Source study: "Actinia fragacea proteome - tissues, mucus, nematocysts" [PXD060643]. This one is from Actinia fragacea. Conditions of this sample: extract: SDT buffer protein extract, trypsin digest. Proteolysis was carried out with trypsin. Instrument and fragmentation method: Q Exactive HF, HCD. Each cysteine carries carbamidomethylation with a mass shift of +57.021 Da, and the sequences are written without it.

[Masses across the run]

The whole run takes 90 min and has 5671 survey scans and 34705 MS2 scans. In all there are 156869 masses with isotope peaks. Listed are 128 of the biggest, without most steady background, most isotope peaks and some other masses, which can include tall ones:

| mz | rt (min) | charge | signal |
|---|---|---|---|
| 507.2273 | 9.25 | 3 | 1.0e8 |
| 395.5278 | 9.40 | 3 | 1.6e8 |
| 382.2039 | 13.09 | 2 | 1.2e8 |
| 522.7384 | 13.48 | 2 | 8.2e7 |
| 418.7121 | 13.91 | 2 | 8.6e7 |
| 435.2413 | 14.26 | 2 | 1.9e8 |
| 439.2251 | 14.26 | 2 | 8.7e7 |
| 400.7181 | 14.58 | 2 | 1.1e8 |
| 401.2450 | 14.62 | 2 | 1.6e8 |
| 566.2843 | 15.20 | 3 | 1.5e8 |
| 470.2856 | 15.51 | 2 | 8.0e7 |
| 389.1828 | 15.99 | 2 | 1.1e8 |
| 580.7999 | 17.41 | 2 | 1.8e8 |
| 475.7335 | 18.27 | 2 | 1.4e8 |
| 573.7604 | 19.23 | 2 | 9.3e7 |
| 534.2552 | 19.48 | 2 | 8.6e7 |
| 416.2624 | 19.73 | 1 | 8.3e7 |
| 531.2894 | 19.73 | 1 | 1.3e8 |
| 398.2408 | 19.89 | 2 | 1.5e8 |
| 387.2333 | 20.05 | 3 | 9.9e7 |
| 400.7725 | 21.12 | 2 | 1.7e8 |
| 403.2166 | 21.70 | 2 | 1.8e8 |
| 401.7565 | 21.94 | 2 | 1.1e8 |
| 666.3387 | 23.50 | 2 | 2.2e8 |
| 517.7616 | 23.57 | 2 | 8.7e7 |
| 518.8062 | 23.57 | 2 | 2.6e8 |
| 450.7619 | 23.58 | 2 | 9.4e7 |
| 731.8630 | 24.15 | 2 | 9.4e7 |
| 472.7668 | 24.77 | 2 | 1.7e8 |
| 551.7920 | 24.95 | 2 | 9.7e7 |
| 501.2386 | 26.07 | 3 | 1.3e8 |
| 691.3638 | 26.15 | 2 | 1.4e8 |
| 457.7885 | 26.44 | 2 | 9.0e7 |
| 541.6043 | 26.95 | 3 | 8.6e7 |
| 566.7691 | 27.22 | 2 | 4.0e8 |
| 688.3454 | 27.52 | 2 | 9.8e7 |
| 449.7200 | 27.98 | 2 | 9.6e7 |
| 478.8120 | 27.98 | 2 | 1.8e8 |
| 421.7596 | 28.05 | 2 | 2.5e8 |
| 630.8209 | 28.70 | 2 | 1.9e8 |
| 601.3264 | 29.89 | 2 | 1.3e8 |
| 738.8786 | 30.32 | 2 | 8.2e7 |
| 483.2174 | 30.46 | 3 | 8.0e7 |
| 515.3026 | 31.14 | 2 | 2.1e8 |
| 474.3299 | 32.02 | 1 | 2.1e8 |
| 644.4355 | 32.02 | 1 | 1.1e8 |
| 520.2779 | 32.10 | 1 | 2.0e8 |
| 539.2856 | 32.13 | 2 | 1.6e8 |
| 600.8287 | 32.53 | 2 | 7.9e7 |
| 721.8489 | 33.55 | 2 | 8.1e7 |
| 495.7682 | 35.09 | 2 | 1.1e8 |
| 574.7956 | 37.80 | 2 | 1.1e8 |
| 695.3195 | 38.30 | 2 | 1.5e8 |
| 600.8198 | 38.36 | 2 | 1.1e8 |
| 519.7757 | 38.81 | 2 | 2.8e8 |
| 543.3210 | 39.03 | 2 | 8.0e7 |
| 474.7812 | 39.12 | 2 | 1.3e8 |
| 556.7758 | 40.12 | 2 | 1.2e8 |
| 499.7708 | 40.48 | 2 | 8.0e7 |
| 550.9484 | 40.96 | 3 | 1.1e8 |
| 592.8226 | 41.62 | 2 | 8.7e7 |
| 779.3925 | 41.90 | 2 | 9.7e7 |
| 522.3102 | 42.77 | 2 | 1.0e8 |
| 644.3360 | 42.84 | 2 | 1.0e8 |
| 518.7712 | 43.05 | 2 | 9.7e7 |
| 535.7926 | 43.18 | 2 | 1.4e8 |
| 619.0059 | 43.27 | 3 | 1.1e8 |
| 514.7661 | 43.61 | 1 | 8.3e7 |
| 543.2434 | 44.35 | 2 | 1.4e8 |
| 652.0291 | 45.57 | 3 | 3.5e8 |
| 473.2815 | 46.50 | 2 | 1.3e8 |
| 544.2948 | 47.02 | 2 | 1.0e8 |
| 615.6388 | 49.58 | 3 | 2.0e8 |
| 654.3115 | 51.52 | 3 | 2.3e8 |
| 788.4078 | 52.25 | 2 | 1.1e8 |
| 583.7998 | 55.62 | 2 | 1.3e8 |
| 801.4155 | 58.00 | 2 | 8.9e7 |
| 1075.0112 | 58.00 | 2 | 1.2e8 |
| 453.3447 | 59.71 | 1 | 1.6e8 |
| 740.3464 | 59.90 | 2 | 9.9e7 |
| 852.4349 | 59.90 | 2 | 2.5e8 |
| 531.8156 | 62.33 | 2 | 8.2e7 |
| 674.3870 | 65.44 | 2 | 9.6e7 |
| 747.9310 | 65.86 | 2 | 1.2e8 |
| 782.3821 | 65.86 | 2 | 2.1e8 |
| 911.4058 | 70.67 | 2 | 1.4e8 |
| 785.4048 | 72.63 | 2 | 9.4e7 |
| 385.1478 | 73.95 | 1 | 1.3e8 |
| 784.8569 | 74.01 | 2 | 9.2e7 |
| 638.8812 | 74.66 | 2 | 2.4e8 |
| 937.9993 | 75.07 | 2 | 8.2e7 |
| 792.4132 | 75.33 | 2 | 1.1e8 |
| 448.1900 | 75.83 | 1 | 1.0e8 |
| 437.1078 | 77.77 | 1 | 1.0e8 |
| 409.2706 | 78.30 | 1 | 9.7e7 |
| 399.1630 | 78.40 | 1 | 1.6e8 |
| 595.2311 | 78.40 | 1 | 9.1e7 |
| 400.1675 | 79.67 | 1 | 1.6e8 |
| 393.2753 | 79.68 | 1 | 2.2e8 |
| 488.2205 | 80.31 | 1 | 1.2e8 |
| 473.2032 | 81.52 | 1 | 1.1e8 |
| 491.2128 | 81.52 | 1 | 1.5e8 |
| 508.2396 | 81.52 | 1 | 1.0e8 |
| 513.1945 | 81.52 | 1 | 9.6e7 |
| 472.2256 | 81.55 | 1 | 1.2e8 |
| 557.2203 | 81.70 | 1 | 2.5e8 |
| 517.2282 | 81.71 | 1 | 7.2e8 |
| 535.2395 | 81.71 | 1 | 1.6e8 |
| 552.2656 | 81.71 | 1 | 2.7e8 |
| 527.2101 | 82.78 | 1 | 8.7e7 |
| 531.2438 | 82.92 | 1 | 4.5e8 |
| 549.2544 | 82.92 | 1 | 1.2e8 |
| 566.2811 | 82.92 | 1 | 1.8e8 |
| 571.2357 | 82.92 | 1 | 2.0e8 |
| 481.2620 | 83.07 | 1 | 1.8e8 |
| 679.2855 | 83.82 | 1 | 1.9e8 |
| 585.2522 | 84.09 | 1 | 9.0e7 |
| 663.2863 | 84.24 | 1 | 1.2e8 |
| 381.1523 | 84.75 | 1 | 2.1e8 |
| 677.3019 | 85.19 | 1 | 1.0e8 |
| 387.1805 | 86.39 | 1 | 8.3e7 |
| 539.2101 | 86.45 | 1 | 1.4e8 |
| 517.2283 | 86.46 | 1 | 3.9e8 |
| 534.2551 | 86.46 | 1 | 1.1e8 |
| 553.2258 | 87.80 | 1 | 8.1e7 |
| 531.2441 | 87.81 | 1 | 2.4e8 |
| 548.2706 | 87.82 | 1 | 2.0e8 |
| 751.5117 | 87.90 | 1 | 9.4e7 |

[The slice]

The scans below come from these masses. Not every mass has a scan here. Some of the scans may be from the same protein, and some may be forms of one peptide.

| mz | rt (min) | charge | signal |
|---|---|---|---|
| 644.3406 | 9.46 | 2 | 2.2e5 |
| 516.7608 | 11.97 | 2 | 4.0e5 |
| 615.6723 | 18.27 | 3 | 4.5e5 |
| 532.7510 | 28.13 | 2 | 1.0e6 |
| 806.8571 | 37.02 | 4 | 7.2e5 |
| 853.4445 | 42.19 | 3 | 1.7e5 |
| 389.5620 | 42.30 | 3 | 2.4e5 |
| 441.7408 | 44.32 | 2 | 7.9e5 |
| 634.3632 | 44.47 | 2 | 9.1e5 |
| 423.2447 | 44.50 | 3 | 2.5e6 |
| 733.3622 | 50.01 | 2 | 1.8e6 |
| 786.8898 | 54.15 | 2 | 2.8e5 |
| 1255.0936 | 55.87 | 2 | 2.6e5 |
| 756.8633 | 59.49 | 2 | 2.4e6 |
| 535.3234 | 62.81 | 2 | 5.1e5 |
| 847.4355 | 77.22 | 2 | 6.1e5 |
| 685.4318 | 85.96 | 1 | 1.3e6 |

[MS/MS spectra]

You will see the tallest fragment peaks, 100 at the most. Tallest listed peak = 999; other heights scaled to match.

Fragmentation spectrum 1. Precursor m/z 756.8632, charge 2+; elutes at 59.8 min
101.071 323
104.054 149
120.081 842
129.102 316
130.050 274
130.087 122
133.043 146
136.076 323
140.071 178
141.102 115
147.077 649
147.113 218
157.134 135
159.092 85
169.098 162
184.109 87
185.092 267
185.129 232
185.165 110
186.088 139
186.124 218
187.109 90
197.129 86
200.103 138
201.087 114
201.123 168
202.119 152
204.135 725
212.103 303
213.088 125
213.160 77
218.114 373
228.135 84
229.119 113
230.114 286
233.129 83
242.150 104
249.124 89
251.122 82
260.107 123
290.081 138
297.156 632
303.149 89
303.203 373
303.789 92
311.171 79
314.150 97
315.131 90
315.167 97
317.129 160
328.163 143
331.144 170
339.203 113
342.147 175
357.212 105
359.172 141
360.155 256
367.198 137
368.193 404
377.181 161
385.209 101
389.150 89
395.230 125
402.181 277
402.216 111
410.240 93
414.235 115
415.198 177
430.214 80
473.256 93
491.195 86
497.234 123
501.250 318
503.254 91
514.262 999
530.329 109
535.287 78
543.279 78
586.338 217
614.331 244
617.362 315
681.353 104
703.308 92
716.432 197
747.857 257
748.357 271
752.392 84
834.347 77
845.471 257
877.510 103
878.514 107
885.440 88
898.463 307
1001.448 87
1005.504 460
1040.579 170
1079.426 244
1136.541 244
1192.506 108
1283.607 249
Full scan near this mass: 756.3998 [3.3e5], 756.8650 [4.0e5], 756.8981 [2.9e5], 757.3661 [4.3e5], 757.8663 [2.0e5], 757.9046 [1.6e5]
Sequences that fit:
* QTFMCEVSNIVGK (confident)
Protein: Hemicentin-1-like (LOC116304112, A0A6P8IRY4, Actinia tenebrosa)
Assignments: imm F = 120.08 | y2 = 204.14 | int(SNI-18) = 297.16 | y9 = 1005.50 | y3 = 303.20 | a1 = 101.07 | y1-18 = 129.10 | y6 = 617.36 | b2-18 = 212.10 | b2 = 230.11 | parent-17^2+ = 748.36 | y8 = 845.47 | parent-18^2+ = 747.86 | b3-17 = 360.16 | y11 = 1283.61 | b9-18 = 1079.43 | y10 = 1136.54 | y2-18 = 186.12 | y1 = 147.11 | y7 = 716.43 | b3 = 377.18 | a2 = 202.12 | imm M = 104.05 | imm C(cam) = 133.04 | b3-18 = 359.17 | b2-17 = 213.09 | y1-17 = 130.09 | y8-18^2+ = 414.24 | y5 = 530.33 | b10-18 = 1192.51 | int(SNI) = 315.17 | y9^2+ = 503.25 | y2-17 = 187.11 | int(CEV) = 389.15 | b4-17 = 491.20

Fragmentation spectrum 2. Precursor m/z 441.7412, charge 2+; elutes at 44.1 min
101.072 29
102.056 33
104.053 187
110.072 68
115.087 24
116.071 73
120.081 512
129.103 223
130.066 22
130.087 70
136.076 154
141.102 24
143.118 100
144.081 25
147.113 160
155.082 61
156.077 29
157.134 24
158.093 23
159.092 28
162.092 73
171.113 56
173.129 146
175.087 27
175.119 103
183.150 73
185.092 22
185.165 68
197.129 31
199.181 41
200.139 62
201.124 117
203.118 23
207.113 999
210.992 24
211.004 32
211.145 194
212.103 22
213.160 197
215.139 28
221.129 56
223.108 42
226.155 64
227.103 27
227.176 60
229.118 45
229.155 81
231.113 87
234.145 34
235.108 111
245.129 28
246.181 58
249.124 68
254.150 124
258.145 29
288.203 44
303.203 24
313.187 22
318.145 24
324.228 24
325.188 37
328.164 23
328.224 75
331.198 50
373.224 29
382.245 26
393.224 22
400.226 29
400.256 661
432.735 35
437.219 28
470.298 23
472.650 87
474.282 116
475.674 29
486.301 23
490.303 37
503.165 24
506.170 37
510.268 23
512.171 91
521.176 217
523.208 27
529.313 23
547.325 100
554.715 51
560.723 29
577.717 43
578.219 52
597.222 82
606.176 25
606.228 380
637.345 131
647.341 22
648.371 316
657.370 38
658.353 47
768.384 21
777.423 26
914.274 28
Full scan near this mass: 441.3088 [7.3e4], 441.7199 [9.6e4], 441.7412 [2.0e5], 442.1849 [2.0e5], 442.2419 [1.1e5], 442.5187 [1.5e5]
Sequences that fit:
* SFTFPGVK (confident)
Protein: Hemicentin-1-like (LOC116304112, A0A6P8IRY4, Actinia tenebrosa)
Assignments: a2 = 207.11 | y4 = 400.26 | imm F = 120.08 | y6 = 648.37 | y1-18 = 129.10 | y1 = 147.11 | int(PGV) = 254.15 | b2 = 235.11 | y5 = 547.33 | y2-17 = 229.16 | y1-17 = 130.09 | y2 = 246.18 | parent-18^2+ = 432.74 | y7-18 = 777.42 | y4-18 = 382.25 | b3-18 = 318.15 | y3 = 303.20

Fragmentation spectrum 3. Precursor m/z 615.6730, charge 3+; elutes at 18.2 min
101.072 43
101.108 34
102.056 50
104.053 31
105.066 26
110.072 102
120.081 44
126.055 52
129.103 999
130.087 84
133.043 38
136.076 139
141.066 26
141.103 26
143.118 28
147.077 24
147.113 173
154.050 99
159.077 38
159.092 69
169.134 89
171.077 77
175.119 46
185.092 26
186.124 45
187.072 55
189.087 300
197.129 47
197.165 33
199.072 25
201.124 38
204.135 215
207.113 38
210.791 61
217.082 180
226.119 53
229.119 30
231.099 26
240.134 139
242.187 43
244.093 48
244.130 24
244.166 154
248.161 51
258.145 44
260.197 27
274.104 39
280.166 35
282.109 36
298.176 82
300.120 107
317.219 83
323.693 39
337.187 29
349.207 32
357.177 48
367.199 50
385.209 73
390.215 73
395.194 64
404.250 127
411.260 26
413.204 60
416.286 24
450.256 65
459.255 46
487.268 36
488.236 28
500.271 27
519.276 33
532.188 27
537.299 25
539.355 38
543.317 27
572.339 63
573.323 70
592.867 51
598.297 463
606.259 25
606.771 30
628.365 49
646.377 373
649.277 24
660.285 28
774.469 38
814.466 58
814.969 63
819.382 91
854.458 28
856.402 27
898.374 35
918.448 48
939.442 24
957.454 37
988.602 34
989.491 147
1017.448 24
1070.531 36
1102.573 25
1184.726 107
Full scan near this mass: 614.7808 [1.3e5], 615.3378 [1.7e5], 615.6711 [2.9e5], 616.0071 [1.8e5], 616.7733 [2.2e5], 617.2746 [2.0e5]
Sequences that fit:
* SEGEEKPVTLKPVTTTK via the M+1 peak (confident)
Protein: Bleomycin hydrolase (LOC116295917, A0A6P8I4L2, Actinia tenebrosa)
Assignments: y1-18 = 129.10 | y6 = 646.38 | a2 = 189.09 | b2 = 217.08 | y1 = 147.11 | y11 = 1184.73 | y1-17 = 130.09 | int(PVT) = 298.18 | y4 = 450.26 | y15^2+ 13C = 814.97 | y15^2+ = 814.47 | y11^2+ = 592.87 | y2 = 248.16 | imm E = 102.06 | y6-18 = 628.37 | b3 = 274.10 | y6^2+ = 323.69 | y7 = 774.47 | int(PVTLK) = 539.36 | b9 = 957.45 | b10 = 1070.53 | int(PVT-18) = 280.17 | imm K = 101.11 | y9 = 988.60 | y3 = 349.21 | b6 = 660.29 | y15^3+ = 543.32 | b8 = 856.40 | b5 = 532.19 | int(PVTTT) = 500.27 | int(PVTL) = 411.26 | b2-18 = 199.07 | b9-18 = 939.44

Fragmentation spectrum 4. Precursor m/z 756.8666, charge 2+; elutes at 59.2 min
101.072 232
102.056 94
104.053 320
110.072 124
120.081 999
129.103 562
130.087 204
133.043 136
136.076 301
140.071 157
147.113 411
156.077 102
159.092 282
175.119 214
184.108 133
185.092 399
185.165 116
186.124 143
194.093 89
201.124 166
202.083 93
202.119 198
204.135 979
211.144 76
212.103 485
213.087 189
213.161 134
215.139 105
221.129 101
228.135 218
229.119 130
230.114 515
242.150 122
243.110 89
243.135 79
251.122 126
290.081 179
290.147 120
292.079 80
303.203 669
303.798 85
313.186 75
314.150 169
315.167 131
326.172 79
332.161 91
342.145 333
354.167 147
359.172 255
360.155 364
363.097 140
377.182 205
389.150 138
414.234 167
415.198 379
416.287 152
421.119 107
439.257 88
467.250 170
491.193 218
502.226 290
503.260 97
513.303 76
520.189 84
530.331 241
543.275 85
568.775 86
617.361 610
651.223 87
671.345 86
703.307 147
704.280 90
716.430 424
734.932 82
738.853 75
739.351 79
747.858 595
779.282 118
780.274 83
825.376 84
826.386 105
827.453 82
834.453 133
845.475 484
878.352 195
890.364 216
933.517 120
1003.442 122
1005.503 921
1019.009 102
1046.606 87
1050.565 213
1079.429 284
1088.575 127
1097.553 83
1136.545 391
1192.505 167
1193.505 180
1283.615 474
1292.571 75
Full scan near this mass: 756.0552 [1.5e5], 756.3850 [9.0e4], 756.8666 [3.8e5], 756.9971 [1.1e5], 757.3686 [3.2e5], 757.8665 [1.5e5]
Same precursor as scan 1. Shared peaks include scan 1's y5, y6, y7, y8, y9, y9^2+, y10 and y11.
Sequences that fit:
* QTFMCEVSNIVGK (confident)
Protein: Hemicentin-1-like (LOC116304112, A0A6P8IRY4, Actinia tenebrosa)
Assignments: imm F = 120.08 | y2 = 204.14 | y9 = 1005.50 | y3 = 303.20 | y6 = 617.36 | parent-18^2+ = 747.86 | y1-18 = 129.10 | b2 = 230.11 | b2-18 = 212.10 | y8 = 845.48 | y11 = 1283.62 | y7 = 716.43 | y1 = 147.11 | y10 = 1136.55 | b3-17 = 360.16 | imm M = 104.05 | b9-18 = 1079.43 | b3-18 = 359.17 | y5 = 530.33 | a1 = 101.07 | b4-17 = 491.19 | int(NI) = 228.14 | b3 = 377.18 | y1-17 = 130.09 | a2 = 202.12 | b7-18 = 878.35 | b2-17 = 213.09 | b10-17 = 1193.51 | int(CE) = 290.08 | b10-18 = 1192.51 | y8-18^2+ = 414.23 | int(EV-28) = 201.12 | y4 = 416.29 | y2-18 = 186.12 | int(CEV) = 389.15 | imm C(cam) = 133.04 | int(IV) = 213.16 | int(SNI) = 315.17 | int(EV) = 229.12 | b6-18 = 779.28 | int(IV-28) = 185.17 | int(MCE) = 421.12 | y9^2+ = 503.26 | imm E = 102.06 | int(SN) = 202.08 | b5-17 = 651.22 | y10^2+ = 568.78 | int(MCEV) = 520.19 | b6-17 = 780.27 | int(MC) = 292.08 | y5-17 = 513.30 | b11-17 = 1292.57

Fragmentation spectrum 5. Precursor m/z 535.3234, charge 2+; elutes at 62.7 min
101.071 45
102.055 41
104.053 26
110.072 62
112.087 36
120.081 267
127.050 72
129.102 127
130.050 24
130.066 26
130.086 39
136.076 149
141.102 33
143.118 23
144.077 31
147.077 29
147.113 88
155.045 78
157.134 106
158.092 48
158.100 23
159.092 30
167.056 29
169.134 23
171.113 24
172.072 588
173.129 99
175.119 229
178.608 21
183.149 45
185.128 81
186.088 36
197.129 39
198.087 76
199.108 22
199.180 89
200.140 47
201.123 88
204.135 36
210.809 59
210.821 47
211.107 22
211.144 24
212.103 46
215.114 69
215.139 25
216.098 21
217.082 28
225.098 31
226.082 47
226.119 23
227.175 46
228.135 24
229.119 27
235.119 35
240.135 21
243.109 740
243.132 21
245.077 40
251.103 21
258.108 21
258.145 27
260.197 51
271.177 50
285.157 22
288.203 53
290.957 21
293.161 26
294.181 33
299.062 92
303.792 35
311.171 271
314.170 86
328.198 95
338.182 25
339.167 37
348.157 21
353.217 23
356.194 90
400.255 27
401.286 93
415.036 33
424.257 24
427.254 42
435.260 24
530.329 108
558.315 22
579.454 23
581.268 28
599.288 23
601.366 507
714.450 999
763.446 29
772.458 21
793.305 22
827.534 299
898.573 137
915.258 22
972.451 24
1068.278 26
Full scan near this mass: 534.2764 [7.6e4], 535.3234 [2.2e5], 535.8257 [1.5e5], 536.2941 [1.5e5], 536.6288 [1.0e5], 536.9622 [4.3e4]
Sequences that fit:
* GNAIIAELLR (confident)
Protein: WASH complex subunit 5-like (LOC116289311, A0A6P8HA80, Actinia tenebrosa)
Assignments: y6 = 714.45 | b3 = 243.11 | b2 = 172.07 | y5 = 601.37 | y7 = 827.53 | y1 = 175.12 | y8 = 898.57 | y4 = 530.33 | int(AI-28) = 157.13 | a4 = 328.20 | y3 = 401.29 | b4 = 356.19 | int(II-28) = 199.18 | int(IAE) = 314.17 | int(AI) = 185.13 | b2-17 = 155.05 | a3 = 215.11 | y2 = 288.20 | y2-17 = 271.18 | y1-17 = 158.09 | b3-17 = 226.08 | int(II) = 227.18 | int(IIAE) = 427.25 | imm E = 102.06 | b4-17 = 339.17 | int(NA) = 186.09 | imm R-17 = 112.09 | a2 = 144.08 | b3-18 = 225.10 | int(EL-28) = 215.14 | b4-18 = 338.18 | int(EL) = 243.13

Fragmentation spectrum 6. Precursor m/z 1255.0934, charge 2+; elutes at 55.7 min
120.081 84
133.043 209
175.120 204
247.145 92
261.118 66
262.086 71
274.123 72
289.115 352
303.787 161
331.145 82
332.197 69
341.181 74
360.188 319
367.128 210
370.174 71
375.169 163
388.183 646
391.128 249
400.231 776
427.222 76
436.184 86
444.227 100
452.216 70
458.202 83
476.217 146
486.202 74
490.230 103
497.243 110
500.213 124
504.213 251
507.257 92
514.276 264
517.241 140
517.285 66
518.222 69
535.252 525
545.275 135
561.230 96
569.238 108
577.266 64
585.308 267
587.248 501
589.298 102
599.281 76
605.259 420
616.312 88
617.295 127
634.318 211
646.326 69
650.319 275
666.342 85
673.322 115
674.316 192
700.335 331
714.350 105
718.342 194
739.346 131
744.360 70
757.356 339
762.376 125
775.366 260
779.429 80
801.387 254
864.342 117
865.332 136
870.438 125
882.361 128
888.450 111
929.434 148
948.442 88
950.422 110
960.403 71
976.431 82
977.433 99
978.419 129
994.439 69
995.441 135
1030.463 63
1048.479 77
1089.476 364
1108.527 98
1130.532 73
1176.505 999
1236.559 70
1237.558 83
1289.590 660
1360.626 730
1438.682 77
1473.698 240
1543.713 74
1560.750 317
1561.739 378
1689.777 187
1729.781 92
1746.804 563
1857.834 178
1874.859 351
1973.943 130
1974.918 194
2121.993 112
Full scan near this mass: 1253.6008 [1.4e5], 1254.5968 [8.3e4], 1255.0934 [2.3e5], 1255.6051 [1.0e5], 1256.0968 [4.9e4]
Sequences that fit:
* SSNVFVQGESLALSCQSQ[Deamidated]ANPQR via the M+1 peak (probable)
Protein: Hemicentin-1-like (LOC116304112, A0A6P8IRY4, Actinia tenebrosa)
Assignments: y10 = 1176.51 | y3 = 400.23 | y12 = 1360.63 | y11 = 1289.59 | b4 = 388.18 | y16 = 1746.80 | b5 = 535.25 | b15-18 = 1561.74 | y9 = 1089.48 | b3 = 289.12 | y17 = 1874.86 | a4 = 360.19 | y14 = 1560.75 | y5 = 585.31 | y4 = 514.28 | y7 = 801.39 | y13 = 1473.70 | b6 = 634.32 | imm C(cam) = 133.04 | y1 = 175.12 | y15 = 1689.78 | y17-17 = 1857.83 | y8 = 929.43 | b5-18 = 517.24 | y18 = 1973.94 | b6-17 = 617.30 | b7 = 762.38 | y4-17 = 497.24 | y6 = 714.35 | int(VF) = 247.15 | a5 = 507.26 | y16-17 = 1729.78 | b6-18 = 616.31 | b9 = 948.44 | imm F = 120.08 | y14-17 = 1543.71 | b11-18 = 1130.53 | b4-18 = 370.17 | b7-18 = 744.36 | b5-17 = 518.22 | a3 = 261.12

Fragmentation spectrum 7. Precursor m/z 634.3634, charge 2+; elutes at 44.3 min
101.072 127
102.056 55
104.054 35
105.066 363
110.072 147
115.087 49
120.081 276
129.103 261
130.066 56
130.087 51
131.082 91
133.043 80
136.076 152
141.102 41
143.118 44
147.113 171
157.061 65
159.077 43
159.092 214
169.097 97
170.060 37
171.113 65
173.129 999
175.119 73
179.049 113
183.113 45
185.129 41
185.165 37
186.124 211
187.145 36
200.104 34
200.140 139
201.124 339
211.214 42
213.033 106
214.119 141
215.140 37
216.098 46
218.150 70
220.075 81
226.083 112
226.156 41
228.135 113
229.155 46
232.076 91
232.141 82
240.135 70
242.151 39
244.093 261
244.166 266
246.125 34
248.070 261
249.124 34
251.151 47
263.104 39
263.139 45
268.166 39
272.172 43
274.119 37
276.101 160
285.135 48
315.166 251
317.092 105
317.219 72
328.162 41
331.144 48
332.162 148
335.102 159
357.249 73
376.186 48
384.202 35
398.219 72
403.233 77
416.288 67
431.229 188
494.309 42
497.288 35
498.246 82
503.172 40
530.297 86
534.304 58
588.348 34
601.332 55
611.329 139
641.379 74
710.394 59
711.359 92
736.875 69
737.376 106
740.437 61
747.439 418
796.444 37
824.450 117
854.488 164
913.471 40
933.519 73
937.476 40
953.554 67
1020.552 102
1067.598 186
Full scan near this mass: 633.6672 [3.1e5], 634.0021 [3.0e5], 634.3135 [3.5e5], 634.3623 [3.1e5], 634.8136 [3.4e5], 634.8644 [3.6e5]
Sequences that fit:
* TVNVNVFHLPK (confident)
Protein: Hemicentin-1-like (LOC116304112, A0A6P8IRY4, Actinia tenebrosa)
Assignments: a2 = 173.13 | b2 = 201.12 | imm F = 120.08 | y2 = 244.17 | y1-18 = 129.10 | b3 = 315.17 | y9 = 1067.60 | y1 = 147.11 | y7 = 854.49 | imm H = 110.07 | int(NVFH) = 498.25 | y5 = 641.38 | y3 = 357.25 | int(FHL) = 398.22 | y8 = 953.55 | y9^2+ = 534.30 | y1-17 = 130.09 | b2-18 = 183.11 | y4 = 494.31 | int(NVN) = 328.16 | y2-18 = 226.16 | int(VFH) = 384.20 | int(VFHL) = 497.29

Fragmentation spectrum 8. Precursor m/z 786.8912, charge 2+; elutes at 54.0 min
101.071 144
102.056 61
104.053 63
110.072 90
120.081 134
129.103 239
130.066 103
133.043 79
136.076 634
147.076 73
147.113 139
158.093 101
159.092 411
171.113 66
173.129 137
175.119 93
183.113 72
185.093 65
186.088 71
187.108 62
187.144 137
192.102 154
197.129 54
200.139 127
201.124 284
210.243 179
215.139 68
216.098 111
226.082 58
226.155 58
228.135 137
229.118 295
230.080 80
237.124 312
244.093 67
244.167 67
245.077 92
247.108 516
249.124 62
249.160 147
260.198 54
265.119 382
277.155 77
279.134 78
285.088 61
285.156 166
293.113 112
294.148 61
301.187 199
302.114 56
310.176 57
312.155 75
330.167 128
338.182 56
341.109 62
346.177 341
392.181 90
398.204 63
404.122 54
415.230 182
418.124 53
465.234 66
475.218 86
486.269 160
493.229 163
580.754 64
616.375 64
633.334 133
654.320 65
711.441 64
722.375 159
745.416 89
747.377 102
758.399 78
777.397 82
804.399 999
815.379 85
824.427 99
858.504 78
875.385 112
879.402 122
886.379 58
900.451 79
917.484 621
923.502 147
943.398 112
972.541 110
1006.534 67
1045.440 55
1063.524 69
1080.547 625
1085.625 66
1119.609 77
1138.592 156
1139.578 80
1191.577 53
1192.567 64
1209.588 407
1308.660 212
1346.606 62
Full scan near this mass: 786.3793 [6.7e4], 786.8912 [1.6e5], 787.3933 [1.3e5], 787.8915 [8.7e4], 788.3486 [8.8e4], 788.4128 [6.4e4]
Sequences that fit:
* YTVEYLGNFANGPK (confident)
Protein: Bleomycin hydrolase (LOC116295917, A0A6P8I4L2, Actinia tenebrosa)
Assignments: y8 = 804.40 | imm Y = 136.08 | y10 = 1080.55 | y9 = 917.48 | b2-18 = 247.11 | y11 = 1209.59 | b2 = 265.12 | b3-18 = 346.18 | a2 = 237.12 | int(VE) = 229.12 | int(TV) = 201.12 | y1-18 = 129.10 | y12 = 1308.66 | y3 = 301.19 | y4 = 415.23 | int(LGN) = 285.16 | b4 = 493.23 | y5 = 486.27 | int(YL-28) = 249.16 | y1 = 147.11 | int(TV-28) = 173.13 | imm F = 120.08 | y6 = 633.33 | int(TVE) = 330.17 | int(EY) = 293.11 | y7 = 747.38 | int(AN-28) = 158.09 | int(VEY) = 392.18 | b4-18 = 475.22 | y9-17 = 900.45 | int(YL) = 277.16 | int(TVE-18) = 312.16 | int(TV-18) = 183.11 | int(AN) = 186.09 | y10-17 = 1063.52 | y2 = 244.17 | int(LG) = 171.11 | a4 = 465.23 | y11-17 = 1192.57 | y4-17 = 398.20 | imm E = 102.06 | y2-18 = 226.16 | y11-18 = 1191.58

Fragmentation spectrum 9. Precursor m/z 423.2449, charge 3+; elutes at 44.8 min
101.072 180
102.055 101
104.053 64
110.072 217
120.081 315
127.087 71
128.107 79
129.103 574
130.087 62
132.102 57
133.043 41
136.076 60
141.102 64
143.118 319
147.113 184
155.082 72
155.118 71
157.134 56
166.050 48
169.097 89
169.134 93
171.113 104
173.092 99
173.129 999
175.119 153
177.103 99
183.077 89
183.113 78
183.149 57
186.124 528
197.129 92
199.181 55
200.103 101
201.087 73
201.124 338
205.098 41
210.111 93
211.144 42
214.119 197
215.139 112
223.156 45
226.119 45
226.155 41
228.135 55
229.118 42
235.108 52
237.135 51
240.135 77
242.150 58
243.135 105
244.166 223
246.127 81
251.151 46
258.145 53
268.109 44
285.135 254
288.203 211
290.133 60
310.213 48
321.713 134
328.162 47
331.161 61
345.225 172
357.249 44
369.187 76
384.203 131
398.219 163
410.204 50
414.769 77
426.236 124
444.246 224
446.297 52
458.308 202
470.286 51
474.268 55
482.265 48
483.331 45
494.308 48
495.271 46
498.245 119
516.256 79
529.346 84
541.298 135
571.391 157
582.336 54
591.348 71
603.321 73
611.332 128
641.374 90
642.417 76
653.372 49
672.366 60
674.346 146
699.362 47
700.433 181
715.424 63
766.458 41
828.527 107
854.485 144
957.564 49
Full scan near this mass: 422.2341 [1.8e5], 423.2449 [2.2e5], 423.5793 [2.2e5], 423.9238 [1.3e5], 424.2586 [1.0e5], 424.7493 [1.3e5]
Same neutral mass as scan 7, at another charge and at about the same time. The peaks in common include that scan's b2, y1, y2, y3, y4, y5 and y7.
Sequences that fit:
* TVNVNVFHLPK (confident)
Protein: Hemicentin-1-like (LOC116304112, A0A6P8IRY4, Actinia tenebrosa)
Assignments: a2 = 173.13 | y1-18 = 129.10 | b2 = 201.12 | imm F = 120.08 | y2 = 244.17 | imm H = 110.07 | y1 = 147.11 | int(FHL) = 398.22 | y7 = 854.49 | int(VFH) = 384.20 | int(NVFH) = 498.25 | y5 = 641.37 | b2-18 = 183.11 | y1-17 = 130.09 | y4 = 494.31 | int(NVN) = 328.16 | int(FHLP) = 495.27 | y3 = 357.25 | y2-18 = 226.16

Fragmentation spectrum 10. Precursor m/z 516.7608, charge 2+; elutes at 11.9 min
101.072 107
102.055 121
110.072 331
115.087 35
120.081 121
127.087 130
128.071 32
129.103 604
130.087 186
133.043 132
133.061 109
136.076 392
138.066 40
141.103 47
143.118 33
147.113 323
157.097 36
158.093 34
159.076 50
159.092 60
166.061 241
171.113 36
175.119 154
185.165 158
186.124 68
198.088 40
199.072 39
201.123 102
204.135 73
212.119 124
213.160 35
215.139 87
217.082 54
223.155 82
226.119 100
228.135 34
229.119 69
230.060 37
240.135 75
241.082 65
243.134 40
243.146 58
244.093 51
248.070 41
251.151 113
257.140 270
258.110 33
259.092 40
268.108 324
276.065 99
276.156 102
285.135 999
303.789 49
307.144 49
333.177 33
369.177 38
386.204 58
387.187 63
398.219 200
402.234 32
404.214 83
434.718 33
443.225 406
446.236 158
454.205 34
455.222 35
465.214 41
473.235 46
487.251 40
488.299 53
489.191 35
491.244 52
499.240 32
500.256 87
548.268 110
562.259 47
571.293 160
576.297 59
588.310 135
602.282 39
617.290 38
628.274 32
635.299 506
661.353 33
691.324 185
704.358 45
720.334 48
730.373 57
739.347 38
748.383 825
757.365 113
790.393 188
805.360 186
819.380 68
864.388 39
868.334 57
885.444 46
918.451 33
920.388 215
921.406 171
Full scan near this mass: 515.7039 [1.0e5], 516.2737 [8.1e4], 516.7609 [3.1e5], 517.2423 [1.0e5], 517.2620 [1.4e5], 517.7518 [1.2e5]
Sequences that fit:
* FHLSGSQEK (confident)
Protein: Hemicentin-1-like (LOC116304112, A0A6P8IRY4, Actinia tenebrosa)
Assignments: b2 = 285.14 | y7 = 748.38 | y1-18 = 129.10 | y6 = 635.30 | y8^2+ = 443.23 | imm H = 110.07 | y1 = 147.11 | a2 = 257.14 | b3 = 398.22 | y1-17 = 130.09 | imm F = 120.08 | imm E = 102.06 | b7 = 757.37 | int(HL) = 251.15 | y5 = 548.27 | imm Q = 101.07 | y2 = 276.16 | int(LS) = 201.12 | y3 = 404.21 | int(HL-28) = 223.16 | y3-17 = 387.19 | y3-18 = 386.20 | y7-18 = 730.37 | y4 = 491.24 | y4-18 = 473.24 | y8 = 885.44 | b7-18 = 739.35 | y6-18 = 617.29 | int(QE) = 258.11

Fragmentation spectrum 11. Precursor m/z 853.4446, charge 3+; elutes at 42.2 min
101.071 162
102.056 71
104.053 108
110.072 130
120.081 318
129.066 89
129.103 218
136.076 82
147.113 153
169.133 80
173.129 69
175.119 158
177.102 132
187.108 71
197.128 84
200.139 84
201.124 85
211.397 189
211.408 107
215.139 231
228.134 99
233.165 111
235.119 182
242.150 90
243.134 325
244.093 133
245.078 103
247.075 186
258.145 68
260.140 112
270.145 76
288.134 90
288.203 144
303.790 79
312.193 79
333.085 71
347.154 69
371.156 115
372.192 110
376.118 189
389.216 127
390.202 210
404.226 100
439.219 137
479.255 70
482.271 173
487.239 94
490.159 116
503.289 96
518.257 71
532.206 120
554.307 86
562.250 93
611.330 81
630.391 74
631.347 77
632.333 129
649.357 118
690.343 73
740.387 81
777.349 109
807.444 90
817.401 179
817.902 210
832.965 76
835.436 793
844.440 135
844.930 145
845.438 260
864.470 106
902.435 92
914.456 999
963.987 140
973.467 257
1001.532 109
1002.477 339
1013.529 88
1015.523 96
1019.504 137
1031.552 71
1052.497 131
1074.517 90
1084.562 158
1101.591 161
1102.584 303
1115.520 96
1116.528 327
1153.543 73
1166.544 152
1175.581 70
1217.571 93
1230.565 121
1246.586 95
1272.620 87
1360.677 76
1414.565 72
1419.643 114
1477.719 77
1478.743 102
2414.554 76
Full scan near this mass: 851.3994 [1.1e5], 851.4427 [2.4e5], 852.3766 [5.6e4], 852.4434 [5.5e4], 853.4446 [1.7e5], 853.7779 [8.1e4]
Sequences that fit:
* EIFIQVPPHHLATTPVGQSSNER via the M+1 peak (confident)
Protein: Hemicentin-1-like (LOC116304112, A0A6P8IRY4, Actinia tenebrosa)
Assignments: y17^2+ = 914.46 | b2 = 243.13 | imm F = 120.08 | y9 = 973.47 | a2 = 215.14 | b3 = 390.20 | y15^2+ 13C = 817.90 | y15^2+ = 817.40 | imm Q = 101.07 | y20^2+ = 1084.56 | y1 = 175.12 | y18^2+ = 963.99 | y19-17^2+ = 1019.50 | imm H = 110.07 | int(FIQ) = 389.22 | b3-18 = 372.19 | y7 = 777.35 | y14-18 = 1478.74 | b4 = 503.29 | y12 = 1246.59 | y9^2+ = 487.24 | y10 = 1074.52 | b5 = 631.35 | a1 = 102.06 | y11 = 1175.58

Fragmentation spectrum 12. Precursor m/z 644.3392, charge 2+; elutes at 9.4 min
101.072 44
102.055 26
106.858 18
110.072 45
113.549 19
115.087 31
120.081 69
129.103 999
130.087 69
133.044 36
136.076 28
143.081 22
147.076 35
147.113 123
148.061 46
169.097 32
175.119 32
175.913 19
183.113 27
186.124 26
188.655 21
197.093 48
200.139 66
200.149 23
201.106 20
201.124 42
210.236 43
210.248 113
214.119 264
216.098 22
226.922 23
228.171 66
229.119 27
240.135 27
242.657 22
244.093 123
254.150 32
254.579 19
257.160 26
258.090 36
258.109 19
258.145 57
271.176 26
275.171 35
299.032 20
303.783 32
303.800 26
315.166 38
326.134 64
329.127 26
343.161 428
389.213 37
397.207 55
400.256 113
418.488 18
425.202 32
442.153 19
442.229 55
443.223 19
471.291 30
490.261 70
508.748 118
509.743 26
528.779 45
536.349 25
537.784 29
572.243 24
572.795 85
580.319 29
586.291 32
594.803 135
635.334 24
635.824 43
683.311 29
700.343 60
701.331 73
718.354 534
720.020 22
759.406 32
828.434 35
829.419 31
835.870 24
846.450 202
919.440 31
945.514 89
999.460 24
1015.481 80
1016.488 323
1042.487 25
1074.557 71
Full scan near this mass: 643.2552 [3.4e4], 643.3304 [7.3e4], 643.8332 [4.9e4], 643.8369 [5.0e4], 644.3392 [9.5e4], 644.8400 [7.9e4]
Sequences that fit:
* VNEVKPMTNQK (confident)
Protein: Bleomycin hydrolase (LOC116295917, A0A6P8I4L2, Actinia tenebrosa)
Assignments: y1-18 = 129.10 | y6 = 718.35 | b3 = 343.16 | b2 = 214.12 | y7 = 846.45 | y10^2+ = 594.80 | y1 = 147.11 | int(NE) = 244.09 | y8 = 945.51 | y6-17 = 701.33 | y9 = 1074.56 | y4 = 490.26 | y1-17 = 130.09 | int(VK) = 228.17 | b3-17 = 326.13 | y6-18 = 700.34 | y2-17 = 258.15 | b4 = 442.23 | b2-17 = 197.09 | y9-18^2+ = 528.78 | imm Q = 101.07 | parent-17^2+ = 635.82 | int(EV-28) = 201.12 | a3 = 315.17 | y3 = 389.21 | y2 = 275.17 | y7-18 = 828.43 | b4-17 = 425.20 | y10-17^2+ = 586.29 | y7-17 = 829.42 | y9^2+ = 537.78 | int(EV) = 229.12 | imm E = 102.06 | a2 = 186.12 | y2-18 = 257.16 | parent-18^2+ = 635.33 | int(TN) = 216.10

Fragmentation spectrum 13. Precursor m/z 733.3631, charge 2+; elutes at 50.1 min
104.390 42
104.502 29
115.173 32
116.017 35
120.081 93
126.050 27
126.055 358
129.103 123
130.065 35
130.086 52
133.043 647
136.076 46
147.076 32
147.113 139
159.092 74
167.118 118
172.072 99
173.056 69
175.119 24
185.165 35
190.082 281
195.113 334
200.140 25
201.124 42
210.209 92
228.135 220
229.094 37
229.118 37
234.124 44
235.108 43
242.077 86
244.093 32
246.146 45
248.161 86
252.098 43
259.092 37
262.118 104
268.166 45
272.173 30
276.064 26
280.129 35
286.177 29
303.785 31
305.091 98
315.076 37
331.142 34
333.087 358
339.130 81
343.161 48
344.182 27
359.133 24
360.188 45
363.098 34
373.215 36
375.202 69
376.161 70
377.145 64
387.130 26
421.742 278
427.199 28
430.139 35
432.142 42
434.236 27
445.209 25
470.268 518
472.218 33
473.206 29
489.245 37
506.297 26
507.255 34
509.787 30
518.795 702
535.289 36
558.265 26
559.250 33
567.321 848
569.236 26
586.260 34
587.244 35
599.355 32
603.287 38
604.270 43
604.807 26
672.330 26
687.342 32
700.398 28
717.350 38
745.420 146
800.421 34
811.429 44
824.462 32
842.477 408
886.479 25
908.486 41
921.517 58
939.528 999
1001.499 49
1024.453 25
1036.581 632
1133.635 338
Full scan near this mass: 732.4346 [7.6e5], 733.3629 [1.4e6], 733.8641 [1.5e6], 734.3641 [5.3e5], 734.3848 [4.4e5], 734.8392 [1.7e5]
Sequences that fit:
* DGCPPPPPLTWTK (confident)
Protein: Hemicentin-1-like (LOC116304112, A0A6P8IRY4, Actinia tenebrosa)
Assignments: y8 = 939.53 | y10^2+ = 567.32 | y9^2+ = 518.80 | imm C(cam) = 133.04 | y9 = 1036.58 | y8^2+ = 470.27 | y7 = 842.48 | b3 = 333.09 | y10 = 1133.64 | int(PP) = 195.11 | y7^2+ = 421.74 | y6 = 745.42 | y1 = 147.11 | y1-18 = 129.10 | int(PP-28) = 167.12 | a3 = 305.09 | y2 = 248.16 | imm W = 159.09 | b2 = 173.06 | y8-18 = 921.52 | y1-17 = 130.09 | b3-18 = 315.08 | y4 = 535.29 | y6^2+ = 373.22 | b4 = 430.14 | y7-18 = 824.46 | int(PPPPPL) = 599.36 | y9-18^2+ = 509.79 | y3 = 434.24 | int(PPPLT) = 506.30

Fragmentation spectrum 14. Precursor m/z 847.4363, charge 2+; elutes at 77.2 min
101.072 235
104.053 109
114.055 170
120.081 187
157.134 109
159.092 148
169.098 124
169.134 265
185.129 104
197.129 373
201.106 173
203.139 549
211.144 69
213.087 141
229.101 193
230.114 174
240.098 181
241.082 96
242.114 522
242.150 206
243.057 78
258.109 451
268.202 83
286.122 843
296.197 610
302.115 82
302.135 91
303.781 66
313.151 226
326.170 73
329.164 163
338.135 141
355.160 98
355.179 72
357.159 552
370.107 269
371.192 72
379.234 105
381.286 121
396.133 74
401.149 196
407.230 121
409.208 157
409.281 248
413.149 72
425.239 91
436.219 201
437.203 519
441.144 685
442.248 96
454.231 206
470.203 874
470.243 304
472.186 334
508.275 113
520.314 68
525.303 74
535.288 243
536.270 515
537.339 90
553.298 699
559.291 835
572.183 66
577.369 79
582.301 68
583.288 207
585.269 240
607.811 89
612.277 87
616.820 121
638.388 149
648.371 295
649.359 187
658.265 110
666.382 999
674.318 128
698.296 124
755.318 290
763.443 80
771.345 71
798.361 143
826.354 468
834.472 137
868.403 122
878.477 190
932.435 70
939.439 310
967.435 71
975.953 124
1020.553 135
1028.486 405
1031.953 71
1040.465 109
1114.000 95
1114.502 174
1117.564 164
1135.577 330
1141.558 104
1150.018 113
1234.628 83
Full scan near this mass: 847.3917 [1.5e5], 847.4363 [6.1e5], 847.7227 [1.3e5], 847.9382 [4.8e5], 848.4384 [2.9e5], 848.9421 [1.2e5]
Sequences that fit:
* QEPVVLPAWDPMGALA (confident)
Protein: Bleomycin hydrolase (LOC116295917, A0A6P8I4L2, Actinia tenebrosa)
Assignments: b6 = 666.38 | int(PAWD) = 470.20 | int(PMG) = 286.12 | y6 = 559.29 | b5 = 553.30 | int(PVV) = 296.20 | int(PMGA) = 357.16 | y2 = 203.14 | b4-17 = 437.20 | b5-17 = 536.27 | b2 = 258.11 | y10 = 1028.49 | b10 = 1135.58 | int(PMGAL) = 470.24 | b6-18 = 648.37 | int(PVVL) = 409.28 | b5-18 = 535.29 | a1 = 101.07 | b4 = 454.23 | int(GAL) = 242.15 | b4-18 = 436.22 | int(DPMG) = 401.15 | b6-17 = 649.36 | b2-18 = 240.10 | a2 = 230.11 | b10-18 = 1117.56 | a6 = 638.39 | imm W = 159.09 | b3-17 = 338.14 | b8 = 834.47 | b9 = 1020.55 | y7 = 674.32 | int(PAWDPM) = 698.30 | imm M = 104.05 | y2-18 = 185.13 | b3 = 355.16 | b2-17 = 241.08 | int(EPVV) = 425.24 | int(PVVLPA) = 577.37 | a5 = 525.30 | int(EPV) = 326.17 | int(PAW) = 355.18

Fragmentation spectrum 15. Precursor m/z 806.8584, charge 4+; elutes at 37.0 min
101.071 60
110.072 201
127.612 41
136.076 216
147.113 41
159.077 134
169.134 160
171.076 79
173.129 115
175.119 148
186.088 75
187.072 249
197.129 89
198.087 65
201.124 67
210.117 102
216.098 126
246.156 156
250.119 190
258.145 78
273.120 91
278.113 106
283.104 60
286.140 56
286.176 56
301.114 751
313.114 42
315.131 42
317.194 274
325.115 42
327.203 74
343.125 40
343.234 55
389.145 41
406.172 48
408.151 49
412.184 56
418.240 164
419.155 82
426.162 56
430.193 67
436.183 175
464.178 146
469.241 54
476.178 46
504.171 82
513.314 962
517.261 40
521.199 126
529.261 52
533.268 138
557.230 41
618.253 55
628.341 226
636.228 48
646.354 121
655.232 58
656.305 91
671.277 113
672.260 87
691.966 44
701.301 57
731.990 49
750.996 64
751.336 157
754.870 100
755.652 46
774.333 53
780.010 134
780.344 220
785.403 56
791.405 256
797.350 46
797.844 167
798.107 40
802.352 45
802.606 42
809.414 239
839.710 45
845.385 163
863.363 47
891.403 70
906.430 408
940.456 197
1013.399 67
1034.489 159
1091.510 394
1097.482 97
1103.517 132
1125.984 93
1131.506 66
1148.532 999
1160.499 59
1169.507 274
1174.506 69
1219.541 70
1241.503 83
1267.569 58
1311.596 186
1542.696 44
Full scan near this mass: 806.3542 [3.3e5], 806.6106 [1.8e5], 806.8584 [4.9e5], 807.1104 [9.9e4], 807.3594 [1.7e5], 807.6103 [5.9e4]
Sequences that fit:
* QSGSTNNPVSGPNSDHTSGTGHYMYIDVSGR via the M+2 peak (possible)
* QSGSTNN[Deamidated]PVSGPNSDHTSGTGHYMYIDVSGR via the M+1 peak (unlikely)
A deamidated peptide is hard to tell from a heavier isotope of the unmodified one.
Protein: Hemicentin-1-like (LOC116304112, A0A6P8IRY4, Actinia tenebrosa)
Assignments (first sequence): y22^2+ = 1169.51 | y7-18 = 791.41 | y7 = 809.41 | y6-18 = 628.34 | y22^3+ 13C = 780.34 | imm Y = 136.08 | imm H = 110.07 | y8 = 940.46 | y4 = 418.24 | y24^3+ = 845.39 | y21^3+ 13C = 751.34 | y1 = 175.12 | y5 = 533.27 | y22^3+ = 780.01 | y9 = 1103.52 | b2 = 216.10 | y6 = 646.35 | b7-18 = 671.28 | y20^2+ = 1097.48 | y21^2+ = 1125.98 | b3 = 273.12 | b7-17 = 672.26 | b2-18 = 198.09 | y21^3+ = 751.00 | a1 = 101.07 | y22-18^2+ = 1160.50 | y24^2+ = 1267.57 | y20^3+ = 731.99 | y14 = 1542.70 | b6-18 = 557.23 | b4-17 = 343.13

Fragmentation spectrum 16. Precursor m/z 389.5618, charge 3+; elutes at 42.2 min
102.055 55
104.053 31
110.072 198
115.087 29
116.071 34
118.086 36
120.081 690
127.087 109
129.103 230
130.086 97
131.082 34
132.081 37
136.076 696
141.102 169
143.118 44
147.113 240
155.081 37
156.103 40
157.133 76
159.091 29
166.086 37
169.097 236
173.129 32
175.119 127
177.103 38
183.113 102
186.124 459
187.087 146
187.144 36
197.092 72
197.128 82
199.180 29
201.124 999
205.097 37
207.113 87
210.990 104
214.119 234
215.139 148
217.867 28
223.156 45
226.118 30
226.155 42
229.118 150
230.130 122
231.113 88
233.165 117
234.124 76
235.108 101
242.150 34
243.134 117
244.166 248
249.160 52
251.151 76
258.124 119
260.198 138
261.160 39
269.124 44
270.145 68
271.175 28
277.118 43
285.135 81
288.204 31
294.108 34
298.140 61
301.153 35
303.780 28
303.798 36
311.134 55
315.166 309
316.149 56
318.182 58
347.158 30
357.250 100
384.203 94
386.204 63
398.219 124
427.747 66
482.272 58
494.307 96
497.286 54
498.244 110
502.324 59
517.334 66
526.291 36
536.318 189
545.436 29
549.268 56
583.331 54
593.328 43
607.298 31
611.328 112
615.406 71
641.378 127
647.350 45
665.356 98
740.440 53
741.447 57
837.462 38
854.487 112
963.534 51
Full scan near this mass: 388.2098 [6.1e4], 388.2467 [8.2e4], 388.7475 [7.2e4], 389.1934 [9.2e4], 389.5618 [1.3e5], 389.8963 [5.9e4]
Compared with scan 7, the neutral mass is about 101.05 Da lighter. Shared peaks include scan 7's y1, y2, y3, y4, y5 and y7. Shifted by that mass: that scan's b3 to 214.12 (b2 here).
Sequences that fit:
* VNVNVFHLPK (confident)
Protein: Hemicentin-1-like (LOC116304112, A0A6P8IRY4, Actinia tenebrosa)
Assignments: imm F = 120.08 | a2 = 186.12 | y2 = 244.17 | y1 = 147.11 | b2 = 214.12 | y1-18 = 129.10 | imm H = 110.07 | y5 = 641.38 | int(FHL) = 398.22 | y7 = 854.49 | int(NVFH) = 498.24 | y3 = 357.25 | y1-17 = 130.09 | y4 = 494.31 | int(VFH) = 384.20 | b2-17 = 197.09 | y7^2+ = 427.75 | int(VFHL) = 497.29 | y6 = 740.44 | y2-18 = 226.16 | y7-17 = 837.46 | b5 = 526.29

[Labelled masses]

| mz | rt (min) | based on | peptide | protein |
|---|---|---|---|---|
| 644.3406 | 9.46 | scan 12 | VNEVKPMTNQK | Bleomycin hydrolase (A0A6P8I4L2) |
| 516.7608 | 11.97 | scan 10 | FHLSGSQEK | Hemicentin-1-like (A0A6P8IRY4) |
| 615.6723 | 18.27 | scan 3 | SEGEEKPVTLKPVTTTK via the M+1 peak | Bleomycin hydrolase (A0A6P8I4L2) |
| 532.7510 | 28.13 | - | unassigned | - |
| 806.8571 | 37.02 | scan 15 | QSGSTNNPVSGPNSDHTSGTGHYMYIDVSGR via the M+2 peak (uncertain) | Hemicentin-1-like (A0A6P8IRY4) |
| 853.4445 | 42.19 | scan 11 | EIFIQVPPHHLATTPVGQSSNER via the M+1 peak | Hemicentin-1-like (A0A6P8IRY4) |
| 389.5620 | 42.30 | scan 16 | VNVNVFHLPK | Hemicentin-1-like (A0A6P8IRY4) |
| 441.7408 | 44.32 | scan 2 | SFTFPGVK | Hemicentin-1-like (A0A6P8IRY4) |
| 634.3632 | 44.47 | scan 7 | TVNVNVFHLPK | Hemicentin-1-like (A0A6P8IRY4) |
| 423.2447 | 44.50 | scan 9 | TVNVNVFHLPK | Hemicentin-1-like (A0A6P8IRY4) |
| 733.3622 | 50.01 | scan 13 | DGCPPPPPLTWTK | Hemicentin-1-like (A0A6P8IRY4) |
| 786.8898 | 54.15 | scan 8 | YTVEYLGNFANGPK | Bleomycin hydrolase (A0A6P8I4L2) |
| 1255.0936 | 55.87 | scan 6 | SSNVFVQGESLALSCQSQ[Deamidated]ANPQR via the M+1 peak | Hemicentin-1-like (A0A6P8IRY4) |
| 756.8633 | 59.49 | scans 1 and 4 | QTFMCEVSNIVGK | Hemicentin-1-like (A0A6P8IRY4) |
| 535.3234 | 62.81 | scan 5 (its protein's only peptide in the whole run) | GNAIIAELLR | WASH complex subunit 5-like (A0A6P8HA80) (rests on one peptide) |
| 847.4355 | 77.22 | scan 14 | QEPVVLPAWDPMGALA | Bleomycin hydrolase (A0A6P8I4L2) |
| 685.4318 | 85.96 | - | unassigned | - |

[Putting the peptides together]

- Scans 1, 2, 4, 6, 7, 9, 10, 11, 13, 15 and 16: 9 peptides of Hemicentin-1-like (LOC116304112, A0A6P8IRY4, Actinia tenebrosa). These scans cover residues 79-109, 155-163, 246-253, 330-342, 388-398, 463-475, 482-504 and 592-614 of its 1315 residues.
- Scans 3, 8, 12 and 14: 4 peptides of Bleomycin hydrolase (LOC116295917, A0A6P8I4L2, Actinia tenebrosa). These scans cover residues 63-73, 287-300, 401-417 and 465-480 of its 488 residues.